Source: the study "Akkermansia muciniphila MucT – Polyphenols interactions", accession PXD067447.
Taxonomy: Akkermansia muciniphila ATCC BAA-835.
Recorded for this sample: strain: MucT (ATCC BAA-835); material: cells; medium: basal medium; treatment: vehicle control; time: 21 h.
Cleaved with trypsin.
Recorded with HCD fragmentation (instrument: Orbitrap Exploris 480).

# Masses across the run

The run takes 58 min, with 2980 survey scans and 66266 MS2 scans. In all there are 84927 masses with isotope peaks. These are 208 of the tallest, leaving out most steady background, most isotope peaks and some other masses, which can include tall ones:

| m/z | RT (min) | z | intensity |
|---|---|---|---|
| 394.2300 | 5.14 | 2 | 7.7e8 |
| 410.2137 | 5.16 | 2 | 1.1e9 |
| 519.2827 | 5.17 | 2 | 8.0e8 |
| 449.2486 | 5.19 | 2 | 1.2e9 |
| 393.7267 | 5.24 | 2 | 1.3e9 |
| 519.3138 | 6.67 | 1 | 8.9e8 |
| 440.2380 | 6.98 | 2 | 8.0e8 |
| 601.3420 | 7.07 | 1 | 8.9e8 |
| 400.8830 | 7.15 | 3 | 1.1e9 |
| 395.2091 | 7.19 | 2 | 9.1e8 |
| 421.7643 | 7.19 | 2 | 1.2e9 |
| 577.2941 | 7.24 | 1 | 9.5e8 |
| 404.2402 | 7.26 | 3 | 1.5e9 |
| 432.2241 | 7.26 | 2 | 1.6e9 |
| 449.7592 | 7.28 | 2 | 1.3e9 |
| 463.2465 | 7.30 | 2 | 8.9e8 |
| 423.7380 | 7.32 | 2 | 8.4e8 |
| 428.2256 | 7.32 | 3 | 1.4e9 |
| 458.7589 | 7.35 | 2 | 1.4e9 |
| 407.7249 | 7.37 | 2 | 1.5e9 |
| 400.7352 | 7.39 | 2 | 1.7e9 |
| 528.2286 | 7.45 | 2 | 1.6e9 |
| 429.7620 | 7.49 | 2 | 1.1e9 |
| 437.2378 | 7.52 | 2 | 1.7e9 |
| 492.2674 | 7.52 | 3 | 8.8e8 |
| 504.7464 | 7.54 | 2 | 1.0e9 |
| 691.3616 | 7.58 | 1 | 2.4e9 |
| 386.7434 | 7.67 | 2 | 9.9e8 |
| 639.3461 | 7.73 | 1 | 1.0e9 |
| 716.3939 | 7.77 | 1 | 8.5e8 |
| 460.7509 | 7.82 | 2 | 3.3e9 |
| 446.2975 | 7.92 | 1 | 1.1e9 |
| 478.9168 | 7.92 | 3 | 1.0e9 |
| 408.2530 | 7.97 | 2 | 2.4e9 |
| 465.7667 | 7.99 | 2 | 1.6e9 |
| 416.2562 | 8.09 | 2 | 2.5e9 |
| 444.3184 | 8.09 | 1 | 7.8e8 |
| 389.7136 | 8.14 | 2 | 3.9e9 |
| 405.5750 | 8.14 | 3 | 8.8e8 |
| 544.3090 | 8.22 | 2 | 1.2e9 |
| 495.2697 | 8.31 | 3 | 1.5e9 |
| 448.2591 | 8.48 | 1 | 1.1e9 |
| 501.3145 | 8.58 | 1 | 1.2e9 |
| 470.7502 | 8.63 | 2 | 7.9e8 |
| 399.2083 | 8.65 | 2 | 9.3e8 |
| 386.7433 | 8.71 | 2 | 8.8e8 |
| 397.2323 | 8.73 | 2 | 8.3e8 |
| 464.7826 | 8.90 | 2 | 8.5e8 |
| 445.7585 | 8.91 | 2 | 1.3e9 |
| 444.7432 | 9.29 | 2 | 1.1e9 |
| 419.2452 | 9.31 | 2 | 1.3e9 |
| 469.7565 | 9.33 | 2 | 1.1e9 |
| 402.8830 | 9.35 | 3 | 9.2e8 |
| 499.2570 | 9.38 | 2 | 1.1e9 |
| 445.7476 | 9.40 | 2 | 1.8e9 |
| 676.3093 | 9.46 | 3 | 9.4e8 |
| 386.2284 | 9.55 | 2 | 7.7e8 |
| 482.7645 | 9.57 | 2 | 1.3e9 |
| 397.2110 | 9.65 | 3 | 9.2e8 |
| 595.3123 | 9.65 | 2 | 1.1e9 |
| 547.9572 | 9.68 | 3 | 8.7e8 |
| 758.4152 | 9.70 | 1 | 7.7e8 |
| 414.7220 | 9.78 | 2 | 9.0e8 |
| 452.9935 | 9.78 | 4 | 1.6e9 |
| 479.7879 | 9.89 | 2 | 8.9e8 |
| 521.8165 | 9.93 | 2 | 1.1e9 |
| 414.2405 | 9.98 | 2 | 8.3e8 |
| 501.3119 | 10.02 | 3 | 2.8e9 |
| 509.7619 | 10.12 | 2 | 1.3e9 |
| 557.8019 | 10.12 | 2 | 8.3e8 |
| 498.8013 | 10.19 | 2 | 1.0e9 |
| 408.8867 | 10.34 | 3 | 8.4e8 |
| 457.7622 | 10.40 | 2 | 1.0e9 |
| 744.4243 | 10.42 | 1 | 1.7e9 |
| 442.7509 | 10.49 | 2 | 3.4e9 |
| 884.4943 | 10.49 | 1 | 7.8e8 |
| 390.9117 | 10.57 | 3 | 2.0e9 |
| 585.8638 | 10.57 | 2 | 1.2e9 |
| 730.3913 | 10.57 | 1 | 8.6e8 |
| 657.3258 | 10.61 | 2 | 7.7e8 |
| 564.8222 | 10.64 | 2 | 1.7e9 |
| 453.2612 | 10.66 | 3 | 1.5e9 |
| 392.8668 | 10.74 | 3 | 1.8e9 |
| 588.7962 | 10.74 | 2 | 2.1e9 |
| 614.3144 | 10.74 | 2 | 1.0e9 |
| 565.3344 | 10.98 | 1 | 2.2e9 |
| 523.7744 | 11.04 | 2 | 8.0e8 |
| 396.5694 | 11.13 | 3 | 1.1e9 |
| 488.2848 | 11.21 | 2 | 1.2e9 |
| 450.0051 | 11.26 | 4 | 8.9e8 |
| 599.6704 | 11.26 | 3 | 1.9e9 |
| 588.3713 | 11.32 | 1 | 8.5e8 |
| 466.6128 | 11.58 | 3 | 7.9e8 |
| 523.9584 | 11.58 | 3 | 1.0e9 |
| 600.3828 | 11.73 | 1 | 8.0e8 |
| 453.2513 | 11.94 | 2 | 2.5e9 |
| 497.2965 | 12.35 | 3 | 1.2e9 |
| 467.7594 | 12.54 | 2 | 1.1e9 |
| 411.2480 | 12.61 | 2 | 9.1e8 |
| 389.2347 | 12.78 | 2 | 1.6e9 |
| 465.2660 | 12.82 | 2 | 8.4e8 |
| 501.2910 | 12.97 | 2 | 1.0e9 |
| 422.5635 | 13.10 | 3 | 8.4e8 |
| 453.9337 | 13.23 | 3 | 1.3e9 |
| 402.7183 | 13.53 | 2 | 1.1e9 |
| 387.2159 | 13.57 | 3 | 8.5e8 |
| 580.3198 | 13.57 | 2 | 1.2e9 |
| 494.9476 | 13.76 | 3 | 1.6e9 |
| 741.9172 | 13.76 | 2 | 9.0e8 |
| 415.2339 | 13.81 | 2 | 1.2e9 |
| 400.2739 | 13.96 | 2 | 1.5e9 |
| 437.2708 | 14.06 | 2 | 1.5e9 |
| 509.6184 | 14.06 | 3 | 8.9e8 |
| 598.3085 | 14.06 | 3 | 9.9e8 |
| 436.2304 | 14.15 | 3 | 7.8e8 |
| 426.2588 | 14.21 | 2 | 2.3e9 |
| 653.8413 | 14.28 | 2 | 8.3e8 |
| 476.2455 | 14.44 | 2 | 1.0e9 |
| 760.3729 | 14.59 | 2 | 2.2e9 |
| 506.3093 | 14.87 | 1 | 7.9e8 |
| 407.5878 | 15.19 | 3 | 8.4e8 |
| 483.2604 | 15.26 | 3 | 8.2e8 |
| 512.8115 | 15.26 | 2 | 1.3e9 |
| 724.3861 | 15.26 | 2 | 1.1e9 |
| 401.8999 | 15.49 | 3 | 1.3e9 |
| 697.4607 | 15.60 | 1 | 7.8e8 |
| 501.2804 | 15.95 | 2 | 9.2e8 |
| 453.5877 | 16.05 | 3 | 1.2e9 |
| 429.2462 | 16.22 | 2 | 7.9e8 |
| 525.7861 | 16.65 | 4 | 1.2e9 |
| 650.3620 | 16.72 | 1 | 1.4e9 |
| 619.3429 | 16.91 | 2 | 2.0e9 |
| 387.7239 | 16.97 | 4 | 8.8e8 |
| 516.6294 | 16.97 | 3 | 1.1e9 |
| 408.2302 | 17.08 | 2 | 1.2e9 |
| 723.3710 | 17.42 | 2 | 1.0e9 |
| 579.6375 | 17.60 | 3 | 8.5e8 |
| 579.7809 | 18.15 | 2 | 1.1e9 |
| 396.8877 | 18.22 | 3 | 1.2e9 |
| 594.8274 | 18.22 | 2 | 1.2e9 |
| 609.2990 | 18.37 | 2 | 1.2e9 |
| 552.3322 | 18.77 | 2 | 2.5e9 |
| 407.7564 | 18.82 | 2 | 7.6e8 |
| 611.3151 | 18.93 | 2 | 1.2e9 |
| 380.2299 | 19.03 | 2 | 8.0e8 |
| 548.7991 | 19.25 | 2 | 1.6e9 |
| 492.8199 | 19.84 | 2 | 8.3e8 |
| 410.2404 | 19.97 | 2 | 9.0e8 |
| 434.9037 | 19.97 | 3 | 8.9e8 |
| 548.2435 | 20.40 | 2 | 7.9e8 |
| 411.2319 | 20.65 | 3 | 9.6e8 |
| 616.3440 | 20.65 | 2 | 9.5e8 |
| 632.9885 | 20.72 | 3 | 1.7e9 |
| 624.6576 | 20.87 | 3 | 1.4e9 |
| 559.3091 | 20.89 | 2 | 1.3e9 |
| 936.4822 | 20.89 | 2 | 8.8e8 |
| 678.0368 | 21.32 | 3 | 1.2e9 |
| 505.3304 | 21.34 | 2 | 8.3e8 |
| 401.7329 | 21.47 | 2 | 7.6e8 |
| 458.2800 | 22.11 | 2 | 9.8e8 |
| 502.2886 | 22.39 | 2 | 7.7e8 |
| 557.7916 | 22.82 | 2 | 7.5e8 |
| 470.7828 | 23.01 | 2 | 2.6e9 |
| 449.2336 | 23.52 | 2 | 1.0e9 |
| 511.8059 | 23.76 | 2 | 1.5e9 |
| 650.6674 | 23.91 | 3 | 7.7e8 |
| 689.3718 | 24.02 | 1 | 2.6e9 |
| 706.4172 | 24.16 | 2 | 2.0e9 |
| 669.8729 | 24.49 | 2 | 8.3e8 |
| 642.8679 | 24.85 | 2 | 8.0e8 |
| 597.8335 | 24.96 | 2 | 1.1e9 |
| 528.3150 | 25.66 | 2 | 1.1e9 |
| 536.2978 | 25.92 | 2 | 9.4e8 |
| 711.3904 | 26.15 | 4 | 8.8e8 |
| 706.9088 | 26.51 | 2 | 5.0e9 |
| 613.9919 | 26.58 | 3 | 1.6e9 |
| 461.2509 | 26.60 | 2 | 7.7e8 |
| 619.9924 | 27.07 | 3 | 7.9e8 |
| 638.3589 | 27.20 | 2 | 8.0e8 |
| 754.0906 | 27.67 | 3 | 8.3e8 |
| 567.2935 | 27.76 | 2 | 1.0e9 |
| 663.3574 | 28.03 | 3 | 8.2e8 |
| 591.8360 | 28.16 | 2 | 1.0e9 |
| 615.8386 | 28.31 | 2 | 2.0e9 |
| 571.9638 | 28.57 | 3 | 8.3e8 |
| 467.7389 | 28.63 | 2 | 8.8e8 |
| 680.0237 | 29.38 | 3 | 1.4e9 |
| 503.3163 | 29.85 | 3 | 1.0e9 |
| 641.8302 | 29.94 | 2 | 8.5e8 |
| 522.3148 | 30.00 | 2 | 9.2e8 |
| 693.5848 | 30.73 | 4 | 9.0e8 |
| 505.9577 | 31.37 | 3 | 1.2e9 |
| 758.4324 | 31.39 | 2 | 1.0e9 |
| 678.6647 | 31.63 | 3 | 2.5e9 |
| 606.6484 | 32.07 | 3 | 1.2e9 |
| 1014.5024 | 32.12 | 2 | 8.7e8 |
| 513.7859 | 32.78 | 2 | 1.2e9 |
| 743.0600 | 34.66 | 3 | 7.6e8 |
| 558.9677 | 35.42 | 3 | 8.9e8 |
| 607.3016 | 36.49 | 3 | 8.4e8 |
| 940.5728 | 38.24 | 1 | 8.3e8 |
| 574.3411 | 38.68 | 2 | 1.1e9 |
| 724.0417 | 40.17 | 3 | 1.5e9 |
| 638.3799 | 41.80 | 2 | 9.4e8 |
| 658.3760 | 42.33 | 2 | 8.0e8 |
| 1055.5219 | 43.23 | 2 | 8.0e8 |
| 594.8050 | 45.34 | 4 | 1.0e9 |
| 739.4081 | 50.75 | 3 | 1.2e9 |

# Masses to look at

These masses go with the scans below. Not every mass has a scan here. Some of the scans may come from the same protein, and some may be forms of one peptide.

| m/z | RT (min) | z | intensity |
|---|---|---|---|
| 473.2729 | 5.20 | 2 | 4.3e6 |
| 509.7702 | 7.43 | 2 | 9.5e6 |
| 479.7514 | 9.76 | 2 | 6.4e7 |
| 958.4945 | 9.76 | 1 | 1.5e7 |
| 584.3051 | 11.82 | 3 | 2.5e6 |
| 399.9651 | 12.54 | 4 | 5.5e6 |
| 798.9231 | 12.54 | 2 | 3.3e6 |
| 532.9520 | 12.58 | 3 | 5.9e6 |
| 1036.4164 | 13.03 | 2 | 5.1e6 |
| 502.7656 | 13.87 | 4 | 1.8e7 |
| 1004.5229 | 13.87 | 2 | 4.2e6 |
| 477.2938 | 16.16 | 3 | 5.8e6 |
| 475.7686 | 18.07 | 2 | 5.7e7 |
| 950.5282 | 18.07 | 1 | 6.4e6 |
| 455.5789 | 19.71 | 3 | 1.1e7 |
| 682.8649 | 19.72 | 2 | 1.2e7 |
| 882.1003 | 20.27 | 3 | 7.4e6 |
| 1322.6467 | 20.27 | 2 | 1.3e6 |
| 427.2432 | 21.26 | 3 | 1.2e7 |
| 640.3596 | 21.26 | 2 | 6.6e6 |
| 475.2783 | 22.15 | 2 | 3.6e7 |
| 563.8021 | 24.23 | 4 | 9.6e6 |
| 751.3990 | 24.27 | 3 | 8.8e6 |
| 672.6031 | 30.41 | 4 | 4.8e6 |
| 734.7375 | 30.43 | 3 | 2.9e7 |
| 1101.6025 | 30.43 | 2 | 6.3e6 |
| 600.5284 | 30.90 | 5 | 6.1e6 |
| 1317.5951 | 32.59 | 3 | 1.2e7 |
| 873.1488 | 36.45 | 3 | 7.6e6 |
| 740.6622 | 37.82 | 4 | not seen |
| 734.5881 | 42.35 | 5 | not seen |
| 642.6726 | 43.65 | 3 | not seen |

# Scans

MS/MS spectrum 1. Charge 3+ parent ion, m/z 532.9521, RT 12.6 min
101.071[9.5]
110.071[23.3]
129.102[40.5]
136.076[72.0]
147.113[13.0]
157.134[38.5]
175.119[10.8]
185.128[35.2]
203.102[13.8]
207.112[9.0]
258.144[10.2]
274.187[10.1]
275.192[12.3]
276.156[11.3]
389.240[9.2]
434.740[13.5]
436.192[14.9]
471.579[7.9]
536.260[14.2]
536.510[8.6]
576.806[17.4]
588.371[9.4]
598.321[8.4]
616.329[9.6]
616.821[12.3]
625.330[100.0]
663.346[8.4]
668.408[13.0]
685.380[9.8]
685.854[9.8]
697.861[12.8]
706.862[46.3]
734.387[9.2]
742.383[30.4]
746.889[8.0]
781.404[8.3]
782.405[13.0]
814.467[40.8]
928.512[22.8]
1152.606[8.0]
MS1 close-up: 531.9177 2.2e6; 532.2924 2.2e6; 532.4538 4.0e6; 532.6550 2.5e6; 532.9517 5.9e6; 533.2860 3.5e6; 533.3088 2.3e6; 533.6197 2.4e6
Top candidate: IAYPSHNPEAKIEK
Confidence in the match: confident
Peak annotations: 147.113 = y1 | 276.156 = y2 | 389.240 = y3 | 588.371 = y5 | 814.467 = y7 | 928.512 = y8 | 1152.606 = y10 | 576.806 = y10++ | 625.330 = y11++ | 706.862 = y12++ | 471.579 = y12+++ | 742.383 = y13++ | 185.128 = b2 | 129.102 = y1-H2O | 258.144 = y2-H2O | 616.329 = y11-H2O++ | 616.821 = y11-NH3++ | 697.861 = y12-H2O++ | 157.134 = a2 | 436.192 = PSHN internal | 110.071 = imm H | 136.076 = imm Y

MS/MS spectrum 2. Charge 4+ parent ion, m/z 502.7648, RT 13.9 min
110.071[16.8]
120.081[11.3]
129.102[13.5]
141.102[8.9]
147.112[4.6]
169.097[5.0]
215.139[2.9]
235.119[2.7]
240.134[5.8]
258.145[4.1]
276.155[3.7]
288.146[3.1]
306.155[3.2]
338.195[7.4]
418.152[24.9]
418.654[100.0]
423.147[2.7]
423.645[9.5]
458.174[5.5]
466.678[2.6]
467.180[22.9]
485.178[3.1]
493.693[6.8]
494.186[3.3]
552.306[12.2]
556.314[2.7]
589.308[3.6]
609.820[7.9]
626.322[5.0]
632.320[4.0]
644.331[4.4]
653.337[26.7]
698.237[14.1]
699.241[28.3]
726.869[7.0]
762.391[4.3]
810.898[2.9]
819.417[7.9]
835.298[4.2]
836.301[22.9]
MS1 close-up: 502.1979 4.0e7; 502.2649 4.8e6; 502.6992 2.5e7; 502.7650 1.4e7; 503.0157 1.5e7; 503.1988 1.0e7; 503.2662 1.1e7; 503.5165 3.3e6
Top candidate: IEKNAFSDVSVREKEEK
Confidence in the match: confident
Peak annotations: 147.112 = y1 | 276.155 = y2 | 552.306 = y9++ | 609.820 = y10++ | 653.337 = y11++ | 726.869 = y12++ | 762.391 = y13++ | 819.417 = y14++ | 589.308 = y15+++ | 632.320 = y16+++ | 556.314 = b5 | 129.102 = y1-H2O | 258.145 = y2-H2O | 644.331 = y5-H2O | 810.898 = y14-NH3++ | 215.139 = a2 | 120.081 = imm F

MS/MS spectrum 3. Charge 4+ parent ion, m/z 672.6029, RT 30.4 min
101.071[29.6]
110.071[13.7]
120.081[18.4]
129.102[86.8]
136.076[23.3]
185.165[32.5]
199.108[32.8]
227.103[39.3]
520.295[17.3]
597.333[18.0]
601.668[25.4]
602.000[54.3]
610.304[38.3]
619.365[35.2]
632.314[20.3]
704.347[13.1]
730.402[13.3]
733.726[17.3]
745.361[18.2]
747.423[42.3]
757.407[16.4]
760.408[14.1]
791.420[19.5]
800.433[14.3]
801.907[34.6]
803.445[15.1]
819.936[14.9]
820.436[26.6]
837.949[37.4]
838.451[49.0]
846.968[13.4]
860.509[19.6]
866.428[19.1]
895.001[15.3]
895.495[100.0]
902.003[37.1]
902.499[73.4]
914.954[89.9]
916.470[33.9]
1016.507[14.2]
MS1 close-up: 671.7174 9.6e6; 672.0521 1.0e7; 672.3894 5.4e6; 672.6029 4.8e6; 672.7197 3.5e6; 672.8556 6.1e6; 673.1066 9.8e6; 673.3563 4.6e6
Top candidate: GATSTATAFQLHNILNSSLKNGSAQR
Confidence in the match: possible
Peak annotations: 632.314 = y6 | 760.408 = y7 | 819.936 = y15++ | 733.726 = y20+++ | 757.407 = y21+++ | 101.071 = a2 | 110.071 = imm H | 120.081 = imm F | 820.436 = y15++ iso1

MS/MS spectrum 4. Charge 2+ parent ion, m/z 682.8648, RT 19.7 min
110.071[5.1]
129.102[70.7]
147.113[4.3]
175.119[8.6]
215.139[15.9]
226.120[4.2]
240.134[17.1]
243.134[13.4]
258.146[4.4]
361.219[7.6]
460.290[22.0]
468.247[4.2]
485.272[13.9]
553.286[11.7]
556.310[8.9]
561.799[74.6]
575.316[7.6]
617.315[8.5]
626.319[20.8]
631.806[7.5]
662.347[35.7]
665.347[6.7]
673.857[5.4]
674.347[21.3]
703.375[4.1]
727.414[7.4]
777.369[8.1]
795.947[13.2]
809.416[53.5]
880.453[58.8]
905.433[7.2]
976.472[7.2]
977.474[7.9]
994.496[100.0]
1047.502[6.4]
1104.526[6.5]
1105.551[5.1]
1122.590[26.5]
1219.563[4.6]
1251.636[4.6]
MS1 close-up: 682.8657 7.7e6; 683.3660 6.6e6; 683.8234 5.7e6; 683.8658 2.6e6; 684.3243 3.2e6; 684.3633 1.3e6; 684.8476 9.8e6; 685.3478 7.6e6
Top candidate: IEKNAFSDVSVR
Confidence in the match: confident
Peak annotations: 175.119 = y1 | 361.219 = y3 | 460.290 = y4 | 575.316 = y5 | 662.347 = y6 | 809.416 = y7 | 880.453 = y8 | 994.496 = y9 | 1122.590 = y10 | 561.799 = y10++ | 1251.636 = y11 | 626.319 = y11++ | 243.134 = b2 | 485.272 = b4 | 556.310 = b5 | 703.375 = b6 | 905.433 = b8 | 977.474 = y9-NH3 | 553.286 = y10-NH3++ | 617.315 = y11-H2O++ | 468.247 = b4-NH3 | 215.139 = a2 | 673.857 = prec-H2O++ | 674.347 = prec-NH3++ | 240.134 = EK-H2O internal | 258.146 = EK internal

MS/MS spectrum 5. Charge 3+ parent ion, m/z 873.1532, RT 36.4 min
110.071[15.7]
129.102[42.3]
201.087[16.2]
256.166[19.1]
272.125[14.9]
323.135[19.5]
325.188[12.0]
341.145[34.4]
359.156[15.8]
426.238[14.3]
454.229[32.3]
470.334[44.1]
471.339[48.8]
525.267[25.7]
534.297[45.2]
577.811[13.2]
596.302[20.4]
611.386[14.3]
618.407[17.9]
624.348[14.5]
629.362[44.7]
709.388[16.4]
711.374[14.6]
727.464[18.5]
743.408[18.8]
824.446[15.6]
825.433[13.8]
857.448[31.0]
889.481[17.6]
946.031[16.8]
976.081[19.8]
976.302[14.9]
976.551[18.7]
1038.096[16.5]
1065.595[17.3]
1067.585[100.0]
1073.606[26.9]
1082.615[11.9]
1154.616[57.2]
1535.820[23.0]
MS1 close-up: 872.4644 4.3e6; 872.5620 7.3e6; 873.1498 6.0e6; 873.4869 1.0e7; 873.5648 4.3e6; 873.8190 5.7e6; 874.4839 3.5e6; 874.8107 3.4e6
Top candidate: EAASIAALIKNPNGLSPLNNPASNLK
Confidence in the match: confident
Peak annotations: 629.362 = y6 | 743.408 = y7 | 857.448 = y8 | 1067.585 = y10 | 534.297 = y10++ | 1154.616 = y11 | 577.811 = y11++ | 1535.820 = y15 | 825.433 = y16++ | 889.481 = y17++ | 946.031 = y18++ | 1038.096 = y20++ | 1073.606 = y21++ | 201.087 = b2 | 272.125 = b3 | 359.156 = b4 | 1082.615 = b11 | 129.102 = y1-H2O | 711.374 = y14-NH3++ | 341.145 = b4-H2O | 454.229 = b5-H2O | 525.267 = b6-H2O | 596.302 = b7-H2O | 709.388 = b8-H2O | 1065.595 = b11-NH3 | 256.166 = IAA internal | 325.188 = PLN internal

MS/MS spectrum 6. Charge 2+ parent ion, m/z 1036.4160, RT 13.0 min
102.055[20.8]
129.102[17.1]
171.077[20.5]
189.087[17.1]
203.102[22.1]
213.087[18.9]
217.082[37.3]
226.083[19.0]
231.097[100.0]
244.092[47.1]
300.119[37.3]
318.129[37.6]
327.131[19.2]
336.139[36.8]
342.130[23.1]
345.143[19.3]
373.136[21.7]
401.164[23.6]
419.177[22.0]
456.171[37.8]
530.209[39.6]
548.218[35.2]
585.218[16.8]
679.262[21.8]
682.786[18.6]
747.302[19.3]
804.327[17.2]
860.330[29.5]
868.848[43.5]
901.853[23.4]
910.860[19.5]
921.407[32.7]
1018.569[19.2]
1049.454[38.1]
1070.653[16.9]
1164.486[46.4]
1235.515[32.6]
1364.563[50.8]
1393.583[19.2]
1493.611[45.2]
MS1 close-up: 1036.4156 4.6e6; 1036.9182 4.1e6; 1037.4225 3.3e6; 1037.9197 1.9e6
Top candidate: STETEMKNGADAEENETES
Confidence in the match: confident
Peak annotations: 336.139 = y3 | 1393.583 = y13 | 189.087 = b2 | 318.129 = b3 | 419.177 = b4 | 548.218 = b5 | 679.262 = b6 | 921.407 = b8 | 1049.454 = b10 | 1164.486 = b11 | 1235.515 = b12 | 1364.563 = b13 | 682.786 = b13++ | 1493.611 = b14 | 747.302 = b14++ | 804.327 = b15++ | 868.848 = b16++ | 217.082 = y2-H2O | 171.077 = b2-H2O | 300.119 = b3-H2O | 401.164 = b4-H2O | 530.209 = b5-H2O | 860.330 = b16-NH3++ | 910.860 = b17-NH3++ | 203.102 = TE-CO internal | 213.087 = TE-H2O internal | 226.083 = EN-H2O internal | 231.097 = TE internal | 244.092 = EN internal | 327.131 = NET-H2O internal | 345.143 = NET internal | 373.136 = EEN internal | 102.055 = imm E

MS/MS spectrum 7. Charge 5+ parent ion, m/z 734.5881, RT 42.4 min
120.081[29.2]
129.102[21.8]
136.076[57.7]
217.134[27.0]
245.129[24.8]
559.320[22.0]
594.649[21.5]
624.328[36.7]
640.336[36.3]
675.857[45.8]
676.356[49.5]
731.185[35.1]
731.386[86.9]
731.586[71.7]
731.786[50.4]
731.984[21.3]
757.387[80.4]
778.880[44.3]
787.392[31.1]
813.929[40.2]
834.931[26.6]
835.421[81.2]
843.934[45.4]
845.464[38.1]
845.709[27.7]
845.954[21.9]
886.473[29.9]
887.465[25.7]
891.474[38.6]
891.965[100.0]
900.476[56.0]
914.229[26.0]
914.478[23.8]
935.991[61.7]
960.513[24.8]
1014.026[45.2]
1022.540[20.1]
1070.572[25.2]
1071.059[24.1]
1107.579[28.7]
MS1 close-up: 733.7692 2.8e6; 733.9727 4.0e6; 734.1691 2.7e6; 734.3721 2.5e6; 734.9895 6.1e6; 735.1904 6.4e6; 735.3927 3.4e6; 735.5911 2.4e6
Top candidate: (pyro)-QYDAIRDGARPTGTSILPFLYATAFDTGKSPVTR
Confidence in the match: probable
Peak annotations: 559.320 = y5 | 960.513 = y9 | 1107.579 = y10 | 640.336 = y12++ | 675.857 = y13++ | 757.387 = y14++ | 813.929 = y15++ | 887.465 = y16++ | 935.991 = y17++ | 624.328 = y17+++ | 120.081 = imm F | 136.076 = imm Y | 676.356 = y13++ iso1

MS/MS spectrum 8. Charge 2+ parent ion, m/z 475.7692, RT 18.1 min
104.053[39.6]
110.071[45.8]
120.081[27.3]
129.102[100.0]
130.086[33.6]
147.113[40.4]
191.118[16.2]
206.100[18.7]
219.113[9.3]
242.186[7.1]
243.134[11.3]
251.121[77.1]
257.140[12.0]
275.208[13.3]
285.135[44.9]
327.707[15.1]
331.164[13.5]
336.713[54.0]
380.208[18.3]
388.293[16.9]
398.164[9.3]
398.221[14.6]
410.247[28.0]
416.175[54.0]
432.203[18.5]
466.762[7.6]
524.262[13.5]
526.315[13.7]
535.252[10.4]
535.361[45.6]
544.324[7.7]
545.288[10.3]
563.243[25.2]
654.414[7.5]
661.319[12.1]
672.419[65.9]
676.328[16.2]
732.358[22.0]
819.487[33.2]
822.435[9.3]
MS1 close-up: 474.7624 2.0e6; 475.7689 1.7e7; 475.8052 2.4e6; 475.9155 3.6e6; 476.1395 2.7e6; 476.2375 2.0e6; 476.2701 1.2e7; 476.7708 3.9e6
Top candidate: MFHFLKK
Confidence in the match: confident
Peak annotations: 147.113 = y1 | 275.208 = y2 | 388.293 = y3 | 535.361 = y4 | 672.419 = y5 | 336.713 = y5++ | 819.487 = y6 | 410.247 = y6++ | 416.175 = b3 | 563.243 = b4 | 676.328 = b5 | 129.102 = y1-H2O | 130.086 = y1-NH3 | 398.164 = b3-H2O | 251.121 = a2 | 535.252 = a4 | 466.762 = prec-H2O++ | 242.186 = LK internal | 257.140 = FH-CO internal | 285.135 = FH internal | 398.221 = HFL internal | 432.203 = FHF internal | 526.315 = HFLK internal | 545.288 = FHFL internal | 104.053 = imm M | 110.071 = imm H | 120.081 = imm F

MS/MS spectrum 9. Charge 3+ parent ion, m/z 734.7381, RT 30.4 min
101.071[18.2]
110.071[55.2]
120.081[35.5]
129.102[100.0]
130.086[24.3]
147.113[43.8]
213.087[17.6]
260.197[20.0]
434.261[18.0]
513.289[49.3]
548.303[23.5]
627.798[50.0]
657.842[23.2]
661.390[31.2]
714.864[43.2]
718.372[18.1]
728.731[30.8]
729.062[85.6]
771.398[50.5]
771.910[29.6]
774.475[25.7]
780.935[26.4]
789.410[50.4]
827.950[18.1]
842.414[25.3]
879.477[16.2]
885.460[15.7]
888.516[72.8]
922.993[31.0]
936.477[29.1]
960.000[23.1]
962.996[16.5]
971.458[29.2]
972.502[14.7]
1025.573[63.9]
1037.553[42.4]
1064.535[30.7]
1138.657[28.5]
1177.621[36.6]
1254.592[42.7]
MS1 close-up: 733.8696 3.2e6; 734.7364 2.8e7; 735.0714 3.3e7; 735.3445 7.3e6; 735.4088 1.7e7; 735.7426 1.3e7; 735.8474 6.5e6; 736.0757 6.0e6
Top candidate: KGATSTATAFQLHNILNSSLK
Confidence in the match: confident
Peak annotations: 147.113 = y1 | 260.197 = y2 | 434.261 = y4 | 548.303 = y5 | 661.390 = y6 | 774.475 = y7 | 888.516 = y8 | 1025.573 = y9 | 513.289 = y9++ | 1138.657 = y10 | 879.477 = y16++ | 922.993 = y17++ | 1037.553 = y20++ | 718.372 = b8 | 789.410 = b9 | 936.477 = b10 | 1064.535 = b11 | 1177.621 = b12 | 657.842 = b13++ | 714.864 = b14++ | 827.950 = b16++ | 129.102 = y1-H2O | 130.086 = y1-NH3 | 120.081 = b3-H2O++ | 962.996 = b19-H2O++ | 728.731 = prec-H2O+++ | 729.062 = prec-NH3+++ | 101.071 = imm Q | 110.071 = imm H

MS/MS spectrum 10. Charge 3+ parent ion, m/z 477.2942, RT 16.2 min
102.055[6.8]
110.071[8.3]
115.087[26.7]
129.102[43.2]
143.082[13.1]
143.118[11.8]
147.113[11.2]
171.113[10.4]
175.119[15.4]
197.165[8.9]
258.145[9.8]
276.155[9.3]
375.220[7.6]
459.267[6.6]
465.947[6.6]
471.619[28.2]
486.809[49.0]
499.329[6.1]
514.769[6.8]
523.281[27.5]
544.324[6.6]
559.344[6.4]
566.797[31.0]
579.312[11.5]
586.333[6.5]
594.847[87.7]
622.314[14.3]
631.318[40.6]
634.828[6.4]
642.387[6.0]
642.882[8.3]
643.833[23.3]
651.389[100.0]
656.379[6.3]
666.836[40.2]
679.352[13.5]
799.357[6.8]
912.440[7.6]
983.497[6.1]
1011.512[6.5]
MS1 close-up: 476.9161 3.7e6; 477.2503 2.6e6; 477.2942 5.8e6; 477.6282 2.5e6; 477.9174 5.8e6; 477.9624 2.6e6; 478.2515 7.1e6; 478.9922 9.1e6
Top candidate: KLTDFGIRKPVR
Confidence in the match: confident
Peak annotations: 175.119 = y1 | 486.809 = y8++ | 544.324 = y9++ | 594.847 = y10++ | 651.389 = y11++ | 586.333 = y10-NH3++ | 642.387 = y11-H2O++ | 642.882 = y11-NH3++ | 471.619 = prec-NH3+++ | 143.118 = GI-CO internal | 171.113 = GI internal

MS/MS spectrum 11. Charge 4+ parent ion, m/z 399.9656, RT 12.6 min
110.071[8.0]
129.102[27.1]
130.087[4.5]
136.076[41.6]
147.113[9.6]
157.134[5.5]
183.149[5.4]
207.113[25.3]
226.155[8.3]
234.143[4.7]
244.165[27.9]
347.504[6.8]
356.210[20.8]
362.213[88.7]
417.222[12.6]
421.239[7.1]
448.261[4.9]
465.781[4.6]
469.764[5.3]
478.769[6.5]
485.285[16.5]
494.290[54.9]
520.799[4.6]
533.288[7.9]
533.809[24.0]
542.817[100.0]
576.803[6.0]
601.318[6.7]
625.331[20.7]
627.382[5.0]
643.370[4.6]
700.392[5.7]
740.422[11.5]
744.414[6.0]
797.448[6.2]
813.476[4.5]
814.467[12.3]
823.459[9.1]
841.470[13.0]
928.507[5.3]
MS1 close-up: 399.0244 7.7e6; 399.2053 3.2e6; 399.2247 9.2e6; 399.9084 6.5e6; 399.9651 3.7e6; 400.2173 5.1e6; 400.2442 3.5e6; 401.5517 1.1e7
Same neutral mass as scan 1, in a different charge state and at about the same time. The peaks in common include scan 1's y1, y7, y8, y10++ and y11++.
Top candidate: IAYPSHNPEAKIEK
Confidence in the match: probable
Peak annotations: 147.113 = y1 | 814.467 = y7 | 928.507 = y8 | 533.288 = y9++ | 576.803 = y10++ | 625.331 = y11++ | 417.222 = y11+++ | 129.102 = y1-H2O | 130.087 = y1-NH3 | 700.392 = y6-NH3 | 157.134 = a2 | 110.071 = imm H | 136.076 = imm Y

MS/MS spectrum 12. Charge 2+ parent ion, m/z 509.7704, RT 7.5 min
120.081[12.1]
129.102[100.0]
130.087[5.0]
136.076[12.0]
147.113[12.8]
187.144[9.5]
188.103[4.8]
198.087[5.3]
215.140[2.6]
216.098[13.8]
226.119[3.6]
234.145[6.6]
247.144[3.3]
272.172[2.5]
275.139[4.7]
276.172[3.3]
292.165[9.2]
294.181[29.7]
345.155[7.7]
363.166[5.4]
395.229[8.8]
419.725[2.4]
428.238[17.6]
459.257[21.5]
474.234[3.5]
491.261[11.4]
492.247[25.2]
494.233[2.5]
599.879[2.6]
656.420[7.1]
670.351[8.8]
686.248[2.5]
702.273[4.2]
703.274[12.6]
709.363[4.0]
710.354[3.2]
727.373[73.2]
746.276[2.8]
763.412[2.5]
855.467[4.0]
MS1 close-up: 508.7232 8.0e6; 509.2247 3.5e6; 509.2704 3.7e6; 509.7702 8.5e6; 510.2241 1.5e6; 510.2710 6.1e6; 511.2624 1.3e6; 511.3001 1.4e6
Top candidate: YKGPNPQSK
Confidence in the match: confident
Peak annotations: 147.113 = y1 | 234.145 = y2 | 459.257 = y4 | 670.351 = y6 | 727.373 = y7 | 855.467 = y8 | 428.238 = y8++ | 292.165 = b2 | 129.102 = y1-H2O | 130.087 = y1-NH3 | 709.363 = y7-H2O | 419.725 = y8-NH3++ | 275.139 = b2-NH3 | 136.076 = imm Y

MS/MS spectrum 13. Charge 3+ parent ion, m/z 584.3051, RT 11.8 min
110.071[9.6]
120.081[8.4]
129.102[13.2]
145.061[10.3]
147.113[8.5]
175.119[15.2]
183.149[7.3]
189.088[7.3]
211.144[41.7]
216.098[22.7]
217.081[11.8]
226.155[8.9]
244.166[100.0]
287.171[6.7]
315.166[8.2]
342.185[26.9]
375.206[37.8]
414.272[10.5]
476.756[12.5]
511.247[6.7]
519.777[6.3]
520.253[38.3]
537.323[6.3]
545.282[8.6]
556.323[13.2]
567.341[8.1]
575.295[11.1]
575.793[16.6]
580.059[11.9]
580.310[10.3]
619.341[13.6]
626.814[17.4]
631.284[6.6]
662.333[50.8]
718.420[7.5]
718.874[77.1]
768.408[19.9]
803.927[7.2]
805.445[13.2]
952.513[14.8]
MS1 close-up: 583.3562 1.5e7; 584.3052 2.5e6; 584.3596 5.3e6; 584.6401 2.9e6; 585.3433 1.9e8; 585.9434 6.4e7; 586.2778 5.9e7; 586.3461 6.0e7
Top candidate: SGAVLAYHGGRDYTKR
Confidence in the match: confident
Peak annotations: 175.119 = y1 | 476.756 = y8++ | 545.282 = y9++ | 626.814 = y10++ | 662.333 = y11++ | 718.874 = y12++ | 768.408 = y13++ | 803.927 = y14++ | 145.061 = b2 | 216.098 = b3 | 315.166 = b4 | 287.171 = a4 | 110.071 = imm H

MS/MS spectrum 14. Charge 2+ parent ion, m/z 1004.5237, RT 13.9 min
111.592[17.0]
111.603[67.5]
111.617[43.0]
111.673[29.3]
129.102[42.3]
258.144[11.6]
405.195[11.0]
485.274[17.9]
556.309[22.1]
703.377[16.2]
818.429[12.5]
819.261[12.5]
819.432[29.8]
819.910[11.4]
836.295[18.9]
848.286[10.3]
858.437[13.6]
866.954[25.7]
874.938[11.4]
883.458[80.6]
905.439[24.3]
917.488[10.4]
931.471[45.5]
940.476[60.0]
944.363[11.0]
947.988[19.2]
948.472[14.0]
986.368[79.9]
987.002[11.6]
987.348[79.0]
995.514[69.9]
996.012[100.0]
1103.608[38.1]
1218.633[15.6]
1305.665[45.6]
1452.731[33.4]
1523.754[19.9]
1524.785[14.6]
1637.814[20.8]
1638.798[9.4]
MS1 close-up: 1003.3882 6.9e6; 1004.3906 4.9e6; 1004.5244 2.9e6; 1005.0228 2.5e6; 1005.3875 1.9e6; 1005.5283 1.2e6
Relative to scan 4, this peptide measures about 643.32 Da heavier. The peaks in common include that scan's b4, b5, b6 and b8. Shifted by that mass: that scan's y1 to 818.429 (y6 here), y4 to 1103.608 (y9 here), y5 to 1218.633 (y10 here), y6 to 1305.665 (y11 here), y7 to 1452.731 (y12 here).
Top candidate: IEKNAFSDVSVREKEEK
Confidence in the match: confident
Peak annotations: 405.195 = y3 | 818.429 = y6 | 1103.608 = y9 | 1218.633 = y10 | 1305.665 = y11 | 1452.731 = y12 | 1523.754 = y13 | 1637.814 = y14 | 883.458 = y15++ | 947.988 = y16++ | 485.274 = b4 | 556.309 = b5 | 703.377 = b6 | 905.439 = b8 | 866.954 = b15++ | 931.471 = b16++ | 129.102 = y1-H2O | 258.144 = y2-H2O | 874.938 = y15-NH3++ | 858.437 = b15-NH3++ | 995.514 = prec-H2O++ | 996.012 = prec-NH3++

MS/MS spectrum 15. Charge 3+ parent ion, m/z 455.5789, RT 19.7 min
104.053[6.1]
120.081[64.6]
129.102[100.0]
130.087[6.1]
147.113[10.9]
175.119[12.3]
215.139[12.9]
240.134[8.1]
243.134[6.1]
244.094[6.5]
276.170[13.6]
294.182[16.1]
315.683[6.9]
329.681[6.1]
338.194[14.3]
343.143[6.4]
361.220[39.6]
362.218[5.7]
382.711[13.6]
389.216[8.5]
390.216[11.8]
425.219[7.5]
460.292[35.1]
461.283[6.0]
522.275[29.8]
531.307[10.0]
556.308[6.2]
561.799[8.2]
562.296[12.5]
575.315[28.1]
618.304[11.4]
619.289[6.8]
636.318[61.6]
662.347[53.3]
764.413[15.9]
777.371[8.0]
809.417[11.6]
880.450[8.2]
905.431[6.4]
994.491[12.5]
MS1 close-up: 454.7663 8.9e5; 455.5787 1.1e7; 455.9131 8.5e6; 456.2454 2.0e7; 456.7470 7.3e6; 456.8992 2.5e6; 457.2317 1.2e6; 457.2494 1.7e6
The same neutral mass as scan 4, in a different charge state and at about the same time. Recurring here: that scan's y3, y4, y5, y6, y7, y8, y9 and y10++.
Top candidate: IEKNAFSDVSVR
Confidence in the match: confident
Peak annotations: 175.119 = y1 | 361.220 = y3 | 460.292 = y4 | 575.315 = y5 | 662.347 = y6 | 809.417 = y7 | 880.450 = y8 | 994.491 = y9 | 561.799 = y10++ | 243.134 = b2 | 556.308 = b5 | 905.431 = b8 | 215.139 = a2 | 120.081 = imm F
Another precursor seems to contribute: FKNPMFK (2+, m/z 456.24): 147.113 = y1 | 276.170 = b2 | 294.182 = y2 | 390.216 = b3 | 425.219 = y3 | 522.275 = y4 | 618.304 = b5 | 636.318 = y5 | 764.413 = y6

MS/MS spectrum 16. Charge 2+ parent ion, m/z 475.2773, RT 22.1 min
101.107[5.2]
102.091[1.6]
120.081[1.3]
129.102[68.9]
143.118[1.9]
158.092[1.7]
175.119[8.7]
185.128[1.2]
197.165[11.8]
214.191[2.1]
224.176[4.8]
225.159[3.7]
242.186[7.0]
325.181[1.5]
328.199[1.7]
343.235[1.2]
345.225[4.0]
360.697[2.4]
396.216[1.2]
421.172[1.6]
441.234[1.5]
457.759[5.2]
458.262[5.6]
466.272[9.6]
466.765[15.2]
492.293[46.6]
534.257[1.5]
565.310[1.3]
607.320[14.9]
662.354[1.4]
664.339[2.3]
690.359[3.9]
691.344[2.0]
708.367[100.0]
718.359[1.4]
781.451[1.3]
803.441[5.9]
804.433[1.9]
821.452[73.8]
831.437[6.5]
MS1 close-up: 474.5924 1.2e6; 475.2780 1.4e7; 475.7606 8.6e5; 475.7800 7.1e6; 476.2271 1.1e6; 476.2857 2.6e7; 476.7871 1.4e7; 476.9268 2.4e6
Top candidate: KLTDFGIR
Confidence in the match: confident
Peak annotations: 175.119 = y1 | 345.225 = y3 | 492.293 = y4 | 607.320 = y5 | 708.367 = y6 | 821.452 = y7 | 242.186 = b2 | 343.235 = b3 | 458.262 = b4 | 662.354 = b6 | 158.092 = y1-NH3 | 328.199 = y3-NH3 | 690.359 = y6-H2O | 691.344 = y6-NH3 | 803.441 = y7-H2O | 224.176 = b2-H2O | 225.159 = b2-NH3 | 441.234 = b4-NH3 | 101.107 = a1 | 214.191 = a2 | 466.272 = prec-H2O++ | 466.765 = prec-NH3++ | 421.172 = TDFG internal | 120.081 = imm F

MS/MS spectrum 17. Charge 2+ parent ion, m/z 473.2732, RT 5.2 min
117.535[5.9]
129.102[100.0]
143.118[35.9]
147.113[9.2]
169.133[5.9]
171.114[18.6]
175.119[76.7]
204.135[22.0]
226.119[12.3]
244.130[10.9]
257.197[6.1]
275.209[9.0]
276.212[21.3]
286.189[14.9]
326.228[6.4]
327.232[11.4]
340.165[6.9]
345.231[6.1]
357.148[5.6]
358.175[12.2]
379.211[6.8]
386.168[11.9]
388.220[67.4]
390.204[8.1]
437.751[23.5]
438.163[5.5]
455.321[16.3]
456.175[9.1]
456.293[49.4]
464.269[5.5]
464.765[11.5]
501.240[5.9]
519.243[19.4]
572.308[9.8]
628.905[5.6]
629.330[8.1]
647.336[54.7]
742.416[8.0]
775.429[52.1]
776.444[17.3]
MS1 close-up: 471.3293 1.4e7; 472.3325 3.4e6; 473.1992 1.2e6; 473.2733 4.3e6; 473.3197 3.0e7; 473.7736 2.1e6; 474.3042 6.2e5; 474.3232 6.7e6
Top candidate: AVKKEGEGK
Confidence in the match: confident
Peak annotations: 147.113 = y1 | 204.135 = y2 | 390.204 = y4 | 519.243 = y5 | 647.336 = y6 | 775.429 = y7 | 388.220 = y7++ | 437.751 = y8++ | 171.114 = b2 | 742.416 = b7 | 129.102 = y1-H2O | 501.240 = y5-H2O | 629.330 = y6-H2O | 379.211 = y7-H2O++ | 143.118 = a2 | 464.269 = prec-H2O++ | 464.765 = prec-NH3++ | 257.197 = KK internal

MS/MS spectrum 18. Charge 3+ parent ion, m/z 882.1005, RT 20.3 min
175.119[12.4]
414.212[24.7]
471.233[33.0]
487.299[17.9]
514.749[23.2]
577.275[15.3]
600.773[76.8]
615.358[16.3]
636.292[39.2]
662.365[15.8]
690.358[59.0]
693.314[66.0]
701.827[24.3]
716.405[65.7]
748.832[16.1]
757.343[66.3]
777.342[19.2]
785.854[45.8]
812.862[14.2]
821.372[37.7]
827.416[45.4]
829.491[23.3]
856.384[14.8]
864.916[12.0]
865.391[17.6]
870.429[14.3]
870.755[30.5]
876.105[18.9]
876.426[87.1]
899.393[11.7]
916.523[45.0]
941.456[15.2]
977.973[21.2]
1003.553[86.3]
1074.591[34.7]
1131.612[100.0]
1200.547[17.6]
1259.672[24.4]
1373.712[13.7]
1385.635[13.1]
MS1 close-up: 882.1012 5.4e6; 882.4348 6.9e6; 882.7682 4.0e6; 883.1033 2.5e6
Top candidate: AGREYIHNSGDANQGASSITQQLAR
Confidence in the match: confident
Peak annotations: 175.119 = y1 | 487.299 = y4 | 615.358 = y5 | 716.405 = y6 | 829.491 = y7 | 916.523 = y8 | 1003.553 = y9 | 1074.591 = y10 | 1131.612 = y11 | 1259.672 = y12 | 1373.712 = y13 | 977.973 = y19++ | 414.212 = b4 | 577.275 = b5 | 690.358 = b6 | 827.416 = b7 | 941.456 = b8 | 471.233 = b8++ | 514.749 = b9++ | 1200.547 = b11 | 600.773 = b11++ | 636.292 = b12++ | 693.314 = b13++ | 757.343 = b14++ | 785.854 = b15++ | 821.372 = b16++ | 748.832 = b14-NH3++ | 777.342 = b15-NH3++ | 812.862 = b16-NH3++ | 899.393 = b18-H2O++ | 662.365 = a6 | 876.426 = prec-NH3+++

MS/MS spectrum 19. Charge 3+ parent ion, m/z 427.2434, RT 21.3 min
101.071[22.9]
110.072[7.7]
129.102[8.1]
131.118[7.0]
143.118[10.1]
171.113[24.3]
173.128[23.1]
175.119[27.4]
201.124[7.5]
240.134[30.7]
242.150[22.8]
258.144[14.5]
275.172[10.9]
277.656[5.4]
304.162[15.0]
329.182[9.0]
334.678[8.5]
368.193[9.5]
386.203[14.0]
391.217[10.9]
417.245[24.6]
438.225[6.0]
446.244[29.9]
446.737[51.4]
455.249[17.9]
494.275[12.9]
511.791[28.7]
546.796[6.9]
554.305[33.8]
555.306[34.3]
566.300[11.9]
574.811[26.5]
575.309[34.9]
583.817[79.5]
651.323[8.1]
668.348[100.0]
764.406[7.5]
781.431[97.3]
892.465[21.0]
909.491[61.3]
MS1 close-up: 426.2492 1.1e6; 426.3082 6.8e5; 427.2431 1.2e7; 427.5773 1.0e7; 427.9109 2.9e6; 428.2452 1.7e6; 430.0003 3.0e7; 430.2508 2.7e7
Top candidate: IGSLQINHLER
Confidence in the match: confident
Peak annotations: 175.119 = y1 | 304.162 = y2 | 417.245 = y3 | 554.305 = y4 | 277.656 = y4++ | 668.348 = y5 | 334.678 = y5++ | 781.431 = y6 | 391.217 = y6++ | 909.491 = y7 | 455.249 = y7++ | 511.791 = y8++ | 555.306 = y9++ | 583.817 = y10++ | 171.113 = b2 | 258.144 = b3 | 651.323 = y5-NH3 | 764.406 = y6-NH3 | 892.465 = y7-NH3 | 446.244 = y7-H2O++ | 446.737 = y7-NH3++ | 546.796 = y9-NH3++ | 574.811 = y10-H2O++ | 575.309 = y10-NH3++ | 240.134 = b3-H2O | 143.118 = a2 | 173.128 = SL-CO internal | 201.124 = SL internal | 242.150 = LQ internal | 329.182 = SLQ internal | 386.203 = GSLQ internal | 101.071 = imm Q | 110.072 = imm H

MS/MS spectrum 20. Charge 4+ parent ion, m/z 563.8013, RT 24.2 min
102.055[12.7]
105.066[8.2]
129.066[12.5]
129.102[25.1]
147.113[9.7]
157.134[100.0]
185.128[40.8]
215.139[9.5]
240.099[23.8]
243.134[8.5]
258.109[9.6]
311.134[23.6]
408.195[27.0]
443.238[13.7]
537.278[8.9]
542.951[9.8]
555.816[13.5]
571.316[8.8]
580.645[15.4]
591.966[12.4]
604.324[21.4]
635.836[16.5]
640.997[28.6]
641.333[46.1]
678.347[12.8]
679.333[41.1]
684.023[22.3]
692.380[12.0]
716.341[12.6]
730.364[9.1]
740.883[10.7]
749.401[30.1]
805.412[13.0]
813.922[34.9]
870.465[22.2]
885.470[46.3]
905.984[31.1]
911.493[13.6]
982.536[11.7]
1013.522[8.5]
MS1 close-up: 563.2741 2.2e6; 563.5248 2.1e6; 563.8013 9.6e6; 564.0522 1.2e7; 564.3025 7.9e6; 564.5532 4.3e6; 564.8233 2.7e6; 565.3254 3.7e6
Top candidate: ALEQALENIEKQPGYRHQK
Confidence in the match: confident
Peak annotations: 147.113 = y1 | 885.470 = y7 | 443.238 = y7++ | 1013.522 = y8 | 571.316 = y9++ | 635.836 = y10++ | 692.380 = y11++ | 749.401 = y12++ | 813.922 = y13++ | 542.951 = y13+++ | 870.465 = y14++ | 580.645 = y14+++ | 905.984 = y15++ | 604.324 = y15+++ | 185.128 = b2 | 129.102 = y1-H2O | 740.883 = y12-NH3++ | 805.412 = y13-NH3++ | 157.134 = a2 | 215.139 = LE-CO internal | 240.099 = EQ-H2O internal | 243.134 = LE internal | 258.109 = EQ internal | 102.055 = imm E

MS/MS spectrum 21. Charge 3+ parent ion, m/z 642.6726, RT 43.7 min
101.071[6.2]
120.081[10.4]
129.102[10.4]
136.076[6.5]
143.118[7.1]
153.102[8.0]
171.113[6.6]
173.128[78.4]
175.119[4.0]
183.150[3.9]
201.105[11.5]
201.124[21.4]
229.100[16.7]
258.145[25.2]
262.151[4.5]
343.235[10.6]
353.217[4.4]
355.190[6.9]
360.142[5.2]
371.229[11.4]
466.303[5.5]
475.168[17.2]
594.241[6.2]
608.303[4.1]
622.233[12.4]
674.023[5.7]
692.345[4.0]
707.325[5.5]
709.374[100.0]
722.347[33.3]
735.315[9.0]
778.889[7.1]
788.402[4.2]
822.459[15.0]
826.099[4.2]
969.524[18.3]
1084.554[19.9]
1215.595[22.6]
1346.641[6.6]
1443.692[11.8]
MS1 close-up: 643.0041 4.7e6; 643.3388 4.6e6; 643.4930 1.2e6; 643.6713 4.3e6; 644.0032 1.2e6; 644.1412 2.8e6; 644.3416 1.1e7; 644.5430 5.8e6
Top candidate: K(ac)IRRDWTFLSGDFSR
Confidence in the match: unlikely
Peak annotations: 175.119 = y1 | 262.151 = y2 | 1215.595 = y10 | 608.303 = y10++ | 143.118 = a1 | 120.081 = imm F
Another precursor seems to contribute: TVGLLPMMDFIPNHVSR (3+, m/z 643.01): 201.124 = b2 | 258.145 = b3 | 371.229 = b4 | 709.374 = y6 | 822.459 = y7 | 969.524 = y8 | 1084.554 = y9 | 1346.641 = y11 | 1443.692 = y12

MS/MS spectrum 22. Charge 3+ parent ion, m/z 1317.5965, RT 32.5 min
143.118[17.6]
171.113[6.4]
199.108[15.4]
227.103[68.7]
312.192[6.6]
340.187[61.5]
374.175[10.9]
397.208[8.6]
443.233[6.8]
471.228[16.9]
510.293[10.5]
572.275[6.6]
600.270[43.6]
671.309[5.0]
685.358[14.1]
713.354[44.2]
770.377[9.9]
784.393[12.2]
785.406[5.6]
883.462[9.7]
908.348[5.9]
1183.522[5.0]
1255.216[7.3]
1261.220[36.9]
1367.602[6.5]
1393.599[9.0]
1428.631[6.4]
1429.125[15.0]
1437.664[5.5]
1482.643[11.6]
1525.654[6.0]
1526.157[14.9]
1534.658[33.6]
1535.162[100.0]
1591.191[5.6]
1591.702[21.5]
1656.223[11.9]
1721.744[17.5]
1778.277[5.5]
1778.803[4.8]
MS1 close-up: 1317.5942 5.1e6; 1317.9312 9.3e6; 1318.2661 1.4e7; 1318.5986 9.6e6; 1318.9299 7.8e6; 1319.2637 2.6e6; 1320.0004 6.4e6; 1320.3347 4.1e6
Top candidate: AVPEIMELPDAGTLQEGKSTETEMKNGADAEENETES
Confidence in the match: possible
Peak annotations: 908.348 = y8 | 1428.631 = y27++ | 1534.658 = y29++ | 1591.191 = y30++ | 171.113 = b2 | 397.208 = b4 | 510.293 = b5 | 770.377 = b7 | 883.462 = b8 | 1525.654 = y29-H2O++ | 1526.157 = y29-NH3++ | 143.118 = a2 | 340.187 = PEI internal | 374.175 = EIM internal | 471.228 = PEIM internal | 600.270 = PEIME internal | 713.354 = PEIMEL internal | 1429.125 = y27++ iso1 | 1535.162 = y29++ iso1

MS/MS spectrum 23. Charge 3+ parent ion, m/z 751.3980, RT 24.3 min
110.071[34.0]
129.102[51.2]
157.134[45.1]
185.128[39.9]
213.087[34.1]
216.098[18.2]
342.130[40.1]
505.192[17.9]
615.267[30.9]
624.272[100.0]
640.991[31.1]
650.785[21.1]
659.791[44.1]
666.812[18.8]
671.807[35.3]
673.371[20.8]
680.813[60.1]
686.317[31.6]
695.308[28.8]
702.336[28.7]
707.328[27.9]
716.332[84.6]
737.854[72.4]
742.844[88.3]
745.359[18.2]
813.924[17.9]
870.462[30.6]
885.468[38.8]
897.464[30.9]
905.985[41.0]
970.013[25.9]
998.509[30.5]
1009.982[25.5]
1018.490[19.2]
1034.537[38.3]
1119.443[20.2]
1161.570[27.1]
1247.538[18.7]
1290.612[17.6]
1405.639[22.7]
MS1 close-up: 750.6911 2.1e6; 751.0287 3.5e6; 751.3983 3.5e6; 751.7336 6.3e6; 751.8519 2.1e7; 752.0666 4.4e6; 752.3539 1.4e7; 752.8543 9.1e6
Same neutral mass as scan 20, at another charge and at about the same time. Recurring here: that scan's b2, y7, y13++, y14++ and y15++.
Top candidate: ALEQALENIEKQPGYRHQK
Confidence in the match: probable
Peak annotations: 885.468 = y7 | 813.924 = y13++ | 870.462 = y14++ | 905.985 = y15++ | 970.013 = y16++ | 1034.537 = y17++ | 185.128 = b2 | 129.102 = y1-H2O | 897.464 = y15-NH3++ | 157.134 = a2 | 110.071 = imm H

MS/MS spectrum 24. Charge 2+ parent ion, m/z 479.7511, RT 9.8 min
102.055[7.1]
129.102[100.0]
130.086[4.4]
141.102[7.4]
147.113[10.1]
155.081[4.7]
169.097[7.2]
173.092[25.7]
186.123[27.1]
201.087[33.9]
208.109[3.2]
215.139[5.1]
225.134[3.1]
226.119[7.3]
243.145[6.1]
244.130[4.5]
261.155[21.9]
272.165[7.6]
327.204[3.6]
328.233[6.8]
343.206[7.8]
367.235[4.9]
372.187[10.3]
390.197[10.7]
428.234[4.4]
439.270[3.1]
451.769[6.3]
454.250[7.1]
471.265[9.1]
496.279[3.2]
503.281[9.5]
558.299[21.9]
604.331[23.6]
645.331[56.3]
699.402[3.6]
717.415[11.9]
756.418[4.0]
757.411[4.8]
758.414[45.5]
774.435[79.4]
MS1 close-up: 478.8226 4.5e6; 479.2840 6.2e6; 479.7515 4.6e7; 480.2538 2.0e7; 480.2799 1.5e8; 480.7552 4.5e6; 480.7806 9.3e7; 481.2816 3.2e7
Top candidate: AELSSQAPR
Confidence in the match: confident
Peak annotations: 343.206 = y3 | 471.265 = y4 | 558.299 = y5 | 645.331 = y6 | 758.414 = y7 | 201.087 = b2 | 173.092 = a2 | 102.055 = imm E

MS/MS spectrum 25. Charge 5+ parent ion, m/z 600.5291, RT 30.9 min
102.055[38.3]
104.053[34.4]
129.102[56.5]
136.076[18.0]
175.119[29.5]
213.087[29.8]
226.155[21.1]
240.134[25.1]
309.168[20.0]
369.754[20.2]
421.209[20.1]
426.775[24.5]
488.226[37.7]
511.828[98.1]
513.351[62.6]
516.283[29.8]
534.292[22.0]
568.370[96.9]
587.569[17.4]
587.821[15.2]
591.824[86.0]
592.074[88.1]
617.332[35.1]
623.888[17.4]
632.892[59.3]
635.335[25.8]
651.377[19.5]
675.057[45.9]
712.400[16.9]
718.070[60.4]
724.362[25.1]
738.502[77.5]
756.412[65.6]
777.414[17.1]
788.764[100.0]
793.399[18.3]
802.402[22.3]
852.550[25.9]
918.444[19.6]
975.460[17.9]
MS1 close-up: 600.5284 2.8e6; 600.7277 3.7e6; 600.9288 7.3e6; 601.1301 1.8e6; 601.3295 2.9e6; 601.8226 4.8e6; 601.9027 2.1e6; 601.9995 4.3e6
Top candidate: EKYITPDEAERLSAMELGLNPKPLKR
Confidence in the match: confident
Peak annotations: 175.119 = y1 | 513.351 = y4 | 738.502 = y6 | 369.754 = y6++ | 852.550 = y7 | 426.775 = y7++ | 511.828 = y9++ | 568.370 = y10++ | 632.892 = y11++ | 651.377 = y17+++ | 675.057 = y18+++ | 718.070 = y19+++ | 756.412 = y20+++ | 788.764 = y21+++ | 421.209 = b3 | 534.292 = b4 | 635.335 = b5 | 802.402 = b14++ | 623.888 = y11-H2O++ | 240.134 = b2-H2O | 516.283 = b4-H2O | 617.332 = b5-H2O | 309.168 = b5-H2O++ | 793.399 = b14-H2O++ | 102.055 = a1 | 213.087 = PD internal | 226.155 = PK internal | 104.053 = imm M | 136.076 = imm Y

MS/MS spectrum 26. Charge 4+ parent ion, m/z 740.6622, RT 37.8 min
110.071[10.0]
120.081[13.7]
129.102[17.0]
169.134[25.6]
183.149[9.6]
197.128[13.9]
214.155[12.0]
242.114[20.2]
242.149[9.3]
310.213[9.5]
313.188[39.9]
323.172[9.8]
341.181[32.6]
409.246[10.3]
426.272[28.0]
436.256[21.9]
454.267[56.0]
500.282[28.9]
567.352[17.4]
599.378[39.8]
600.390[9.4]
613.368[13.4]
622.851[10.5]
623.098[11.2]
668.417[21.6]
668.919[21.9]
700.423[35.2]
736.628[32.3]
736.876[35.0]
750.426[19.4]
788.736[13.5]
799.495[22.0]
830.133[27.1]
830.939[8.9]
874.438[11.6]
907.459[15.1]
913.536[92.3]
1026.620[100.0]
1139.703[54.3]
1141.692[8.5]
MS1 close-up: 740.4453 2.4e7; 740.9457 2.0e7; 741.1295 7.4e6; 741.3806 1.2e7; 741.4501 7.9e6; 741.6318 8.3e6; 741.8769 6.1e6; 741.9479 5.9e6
Top candidate: EAASIAALIKNPNGLSPLNNPASNLKWR
Confidence in the match: possible
Peak annotations: 830.133 = y23+++
Another precursor seems to contribute: SGPVLINVTPELLK (2+, m/z 740.45): 242.114 = b3 | 341.181 = b4 | 454.267 = b5 | 567.352 = b6 | 599.378 = y5 | 700.423 = y6 | 799.495 = y7 | 913.536 = y8 | 1026.620 = y9 | 1139.703 = y10

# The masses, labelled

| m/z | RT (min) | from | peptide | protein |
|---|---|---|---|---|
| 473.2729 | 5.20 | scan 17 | AVKKEGEGK | Metal dependent phosphohydrolase (B2UMF8) |
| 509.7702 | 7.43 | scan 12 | YKGPNPQSK | Metal dependent phosphohydrolase (B2UMF8) |
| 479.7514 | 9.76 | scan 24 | AELSSQAPR | Penicillin-insensitive transglycosylase (A0AAX0WMQ9) |
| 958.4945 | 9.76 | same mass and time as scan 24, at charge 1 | AELSSQAPR | Penicillin-insensitive transglycosylase (A0AAX0WMQ9) |
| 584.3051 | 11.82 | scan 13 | SGAVLAYHGGRDYTKR | Penicillin-insensitive transglycosylase (A0AAX0WMQ9) |
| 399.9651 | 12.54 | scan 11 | IAYPSHNPEAKIEK | Metal dependent phosphohydrolase (B2UMF8) |
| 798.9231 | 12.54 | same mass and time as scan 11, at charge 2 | IAYPSHNPEAKIEK | Metal dependent phosphohydrolase (B2UMF8) |
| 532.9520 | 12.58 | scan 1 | IAYPSHNPEAKIEK | Metal dependent phosphohydrolase (B2UMF8) |
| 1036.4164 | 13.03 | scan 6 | STETEMKNGADAEENETES | Metal dependent phosphohydrolase (B2UMF8) |
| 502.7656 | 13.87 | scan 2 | IEKNAFSDVSVREKEEK | Metal dependent phosphohydrolase (B2UMF8) |
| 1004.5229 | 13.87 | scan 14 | IEKNAFSDVSVREKEEK | Metal dependent phosphohydrolase (B2UMF8) |
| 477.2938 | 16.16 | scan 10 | KLTDFGIRKPVR | Penicillin-insensitive transglycosylase (A0AAX0WMQ9) |
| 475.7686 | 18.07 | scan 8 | MFHFLKK | Metal dependent phosphohydrolase (B2UMF8) |
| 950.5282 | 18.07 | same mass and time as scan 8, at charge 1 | MFHFLKK | Metal dependent phosphohydrolase (B2UMF8) |
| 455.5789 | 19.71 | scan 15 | IEKNAFSDVSVR | Metal dependent phosphohydrolase (B2UMF8) |
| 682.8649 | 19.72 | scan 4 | IEKNAFSDVSVR | Metal dependent phosphohydrolase (B2UMF8) |
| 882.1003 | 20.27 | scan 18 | AGREYIHNSGDANQGASSITQQLAR | Penicillin-insensitive transglycosylase (A0AAX0WMQ9) |
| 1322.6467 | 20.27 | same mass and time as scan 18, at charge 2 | AGREYIHNSGDANQGASSITQQLAR | Penicillin-insensitive transglycosylase (A0AAX0WMQ9) |
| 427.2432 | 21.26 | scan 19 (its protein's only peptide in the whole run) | IGSLQINHLER | Uncharacterized protein (B2UPT5) (rests on one peptide) |
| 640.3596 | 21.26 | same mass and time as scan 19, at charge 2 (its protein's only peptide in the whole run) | IGSLQINHLER | Uncharacterized protein (B2UPT5) (rests on one peptide) |
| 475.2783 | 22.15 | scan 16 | KLTDFGIR | Penicillin-insensitive transglycosylase (A0AAX0WMQ9) |
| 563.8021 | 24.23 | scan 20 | ALEQALENIEKQPGYRHQK | Penicillin-insensitive transglycosylase (A0AAX0WMQ9) |
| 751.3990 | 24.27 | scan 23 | ALEQALENIEKQPGYRHQK | Penicillin-insensitive transglycosylase (A0AAX0WMQ9) |
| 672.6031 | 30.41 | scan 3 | GATSTATAFQLHNILNSSLKNGSAQR (uncertain) | Penicillin-insensitive transglycosylase (A0AAX0WMQ9), if the peptide is right |
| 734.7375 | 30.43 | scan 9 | KGATSTATAFQLHNILNSSLK | Penicillin-insensitive transglycosylase (A0AAX0WMQ9) |
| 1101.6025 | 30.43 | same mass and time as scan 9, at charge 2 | KGATSTATAFQLHNILNSSLK | Penicillin-insensitive transglycosylase (A0AAX0WMQ9) |
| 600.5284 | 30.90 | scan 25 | EKYITPDEAERLSAMELGLNPKPLKR | Penicillin-insensitive transglycosylase (A0AAX0WMQ9) |
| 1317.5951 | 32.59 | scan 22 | AVPEIMELPDAGTLQEGKSTETEMKNGADAEENETES (uncertain) | Metal dependent phosphohydrolase (B2UMF8), if the peptide is right |
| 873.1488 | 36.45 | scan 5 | EAASIAALIKNPNGLSPLNNPASNLK | Penicillin-insensitive transglycosylase (A0AAX0WMQ9) |
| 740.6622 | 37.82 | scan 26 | EAASIAALIKNPNGLSPLNNPASNLKWR (uncertain) | Penicillin-insensitive transglycosylase (A0AAX0WMQ9), if the peptide is right |
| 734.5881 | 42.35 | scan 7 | (pyro)-QYDAIRDGARPTGTSILPFLYATAFDTGKSPVTR | Penicillin-insensitive transglycosylase (A0AAX0WMQ9) |
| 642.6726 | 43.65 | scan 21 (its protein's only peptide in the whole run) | K(ac)IRRDWTFLSGDFSR (only a guess) | Serpin (Serine protease inhibitor) (A0A6N2RI64), if the peptide is right (rests on one peptide) |

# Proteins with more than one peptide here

- Scans 1, 2, 4, 6, 8, 11, 12, 14, 15 and 17: 7 peptides of Metal dependent phosphohydrolase (Amuc_0264, B2UMF8). These scans cover residues 1-7, 433-441, 513-549 and 568-586 of its 586 residues. Scan 22 may belong here too.
- Scans 5, 7, 9, 10, 13, 16, 18, 20, 23, 24 and 25: 10 peptides of Penicillin-insensitive transglycosylase (CXT95_00355, A0AAX0WMQ9). These scans cover residues 17-25, 152-176, 251-276, 288-313, 357-375, 401-450, 515-526 and 601-621 of its 856 residues. Scans 3 and 26 may belong here too.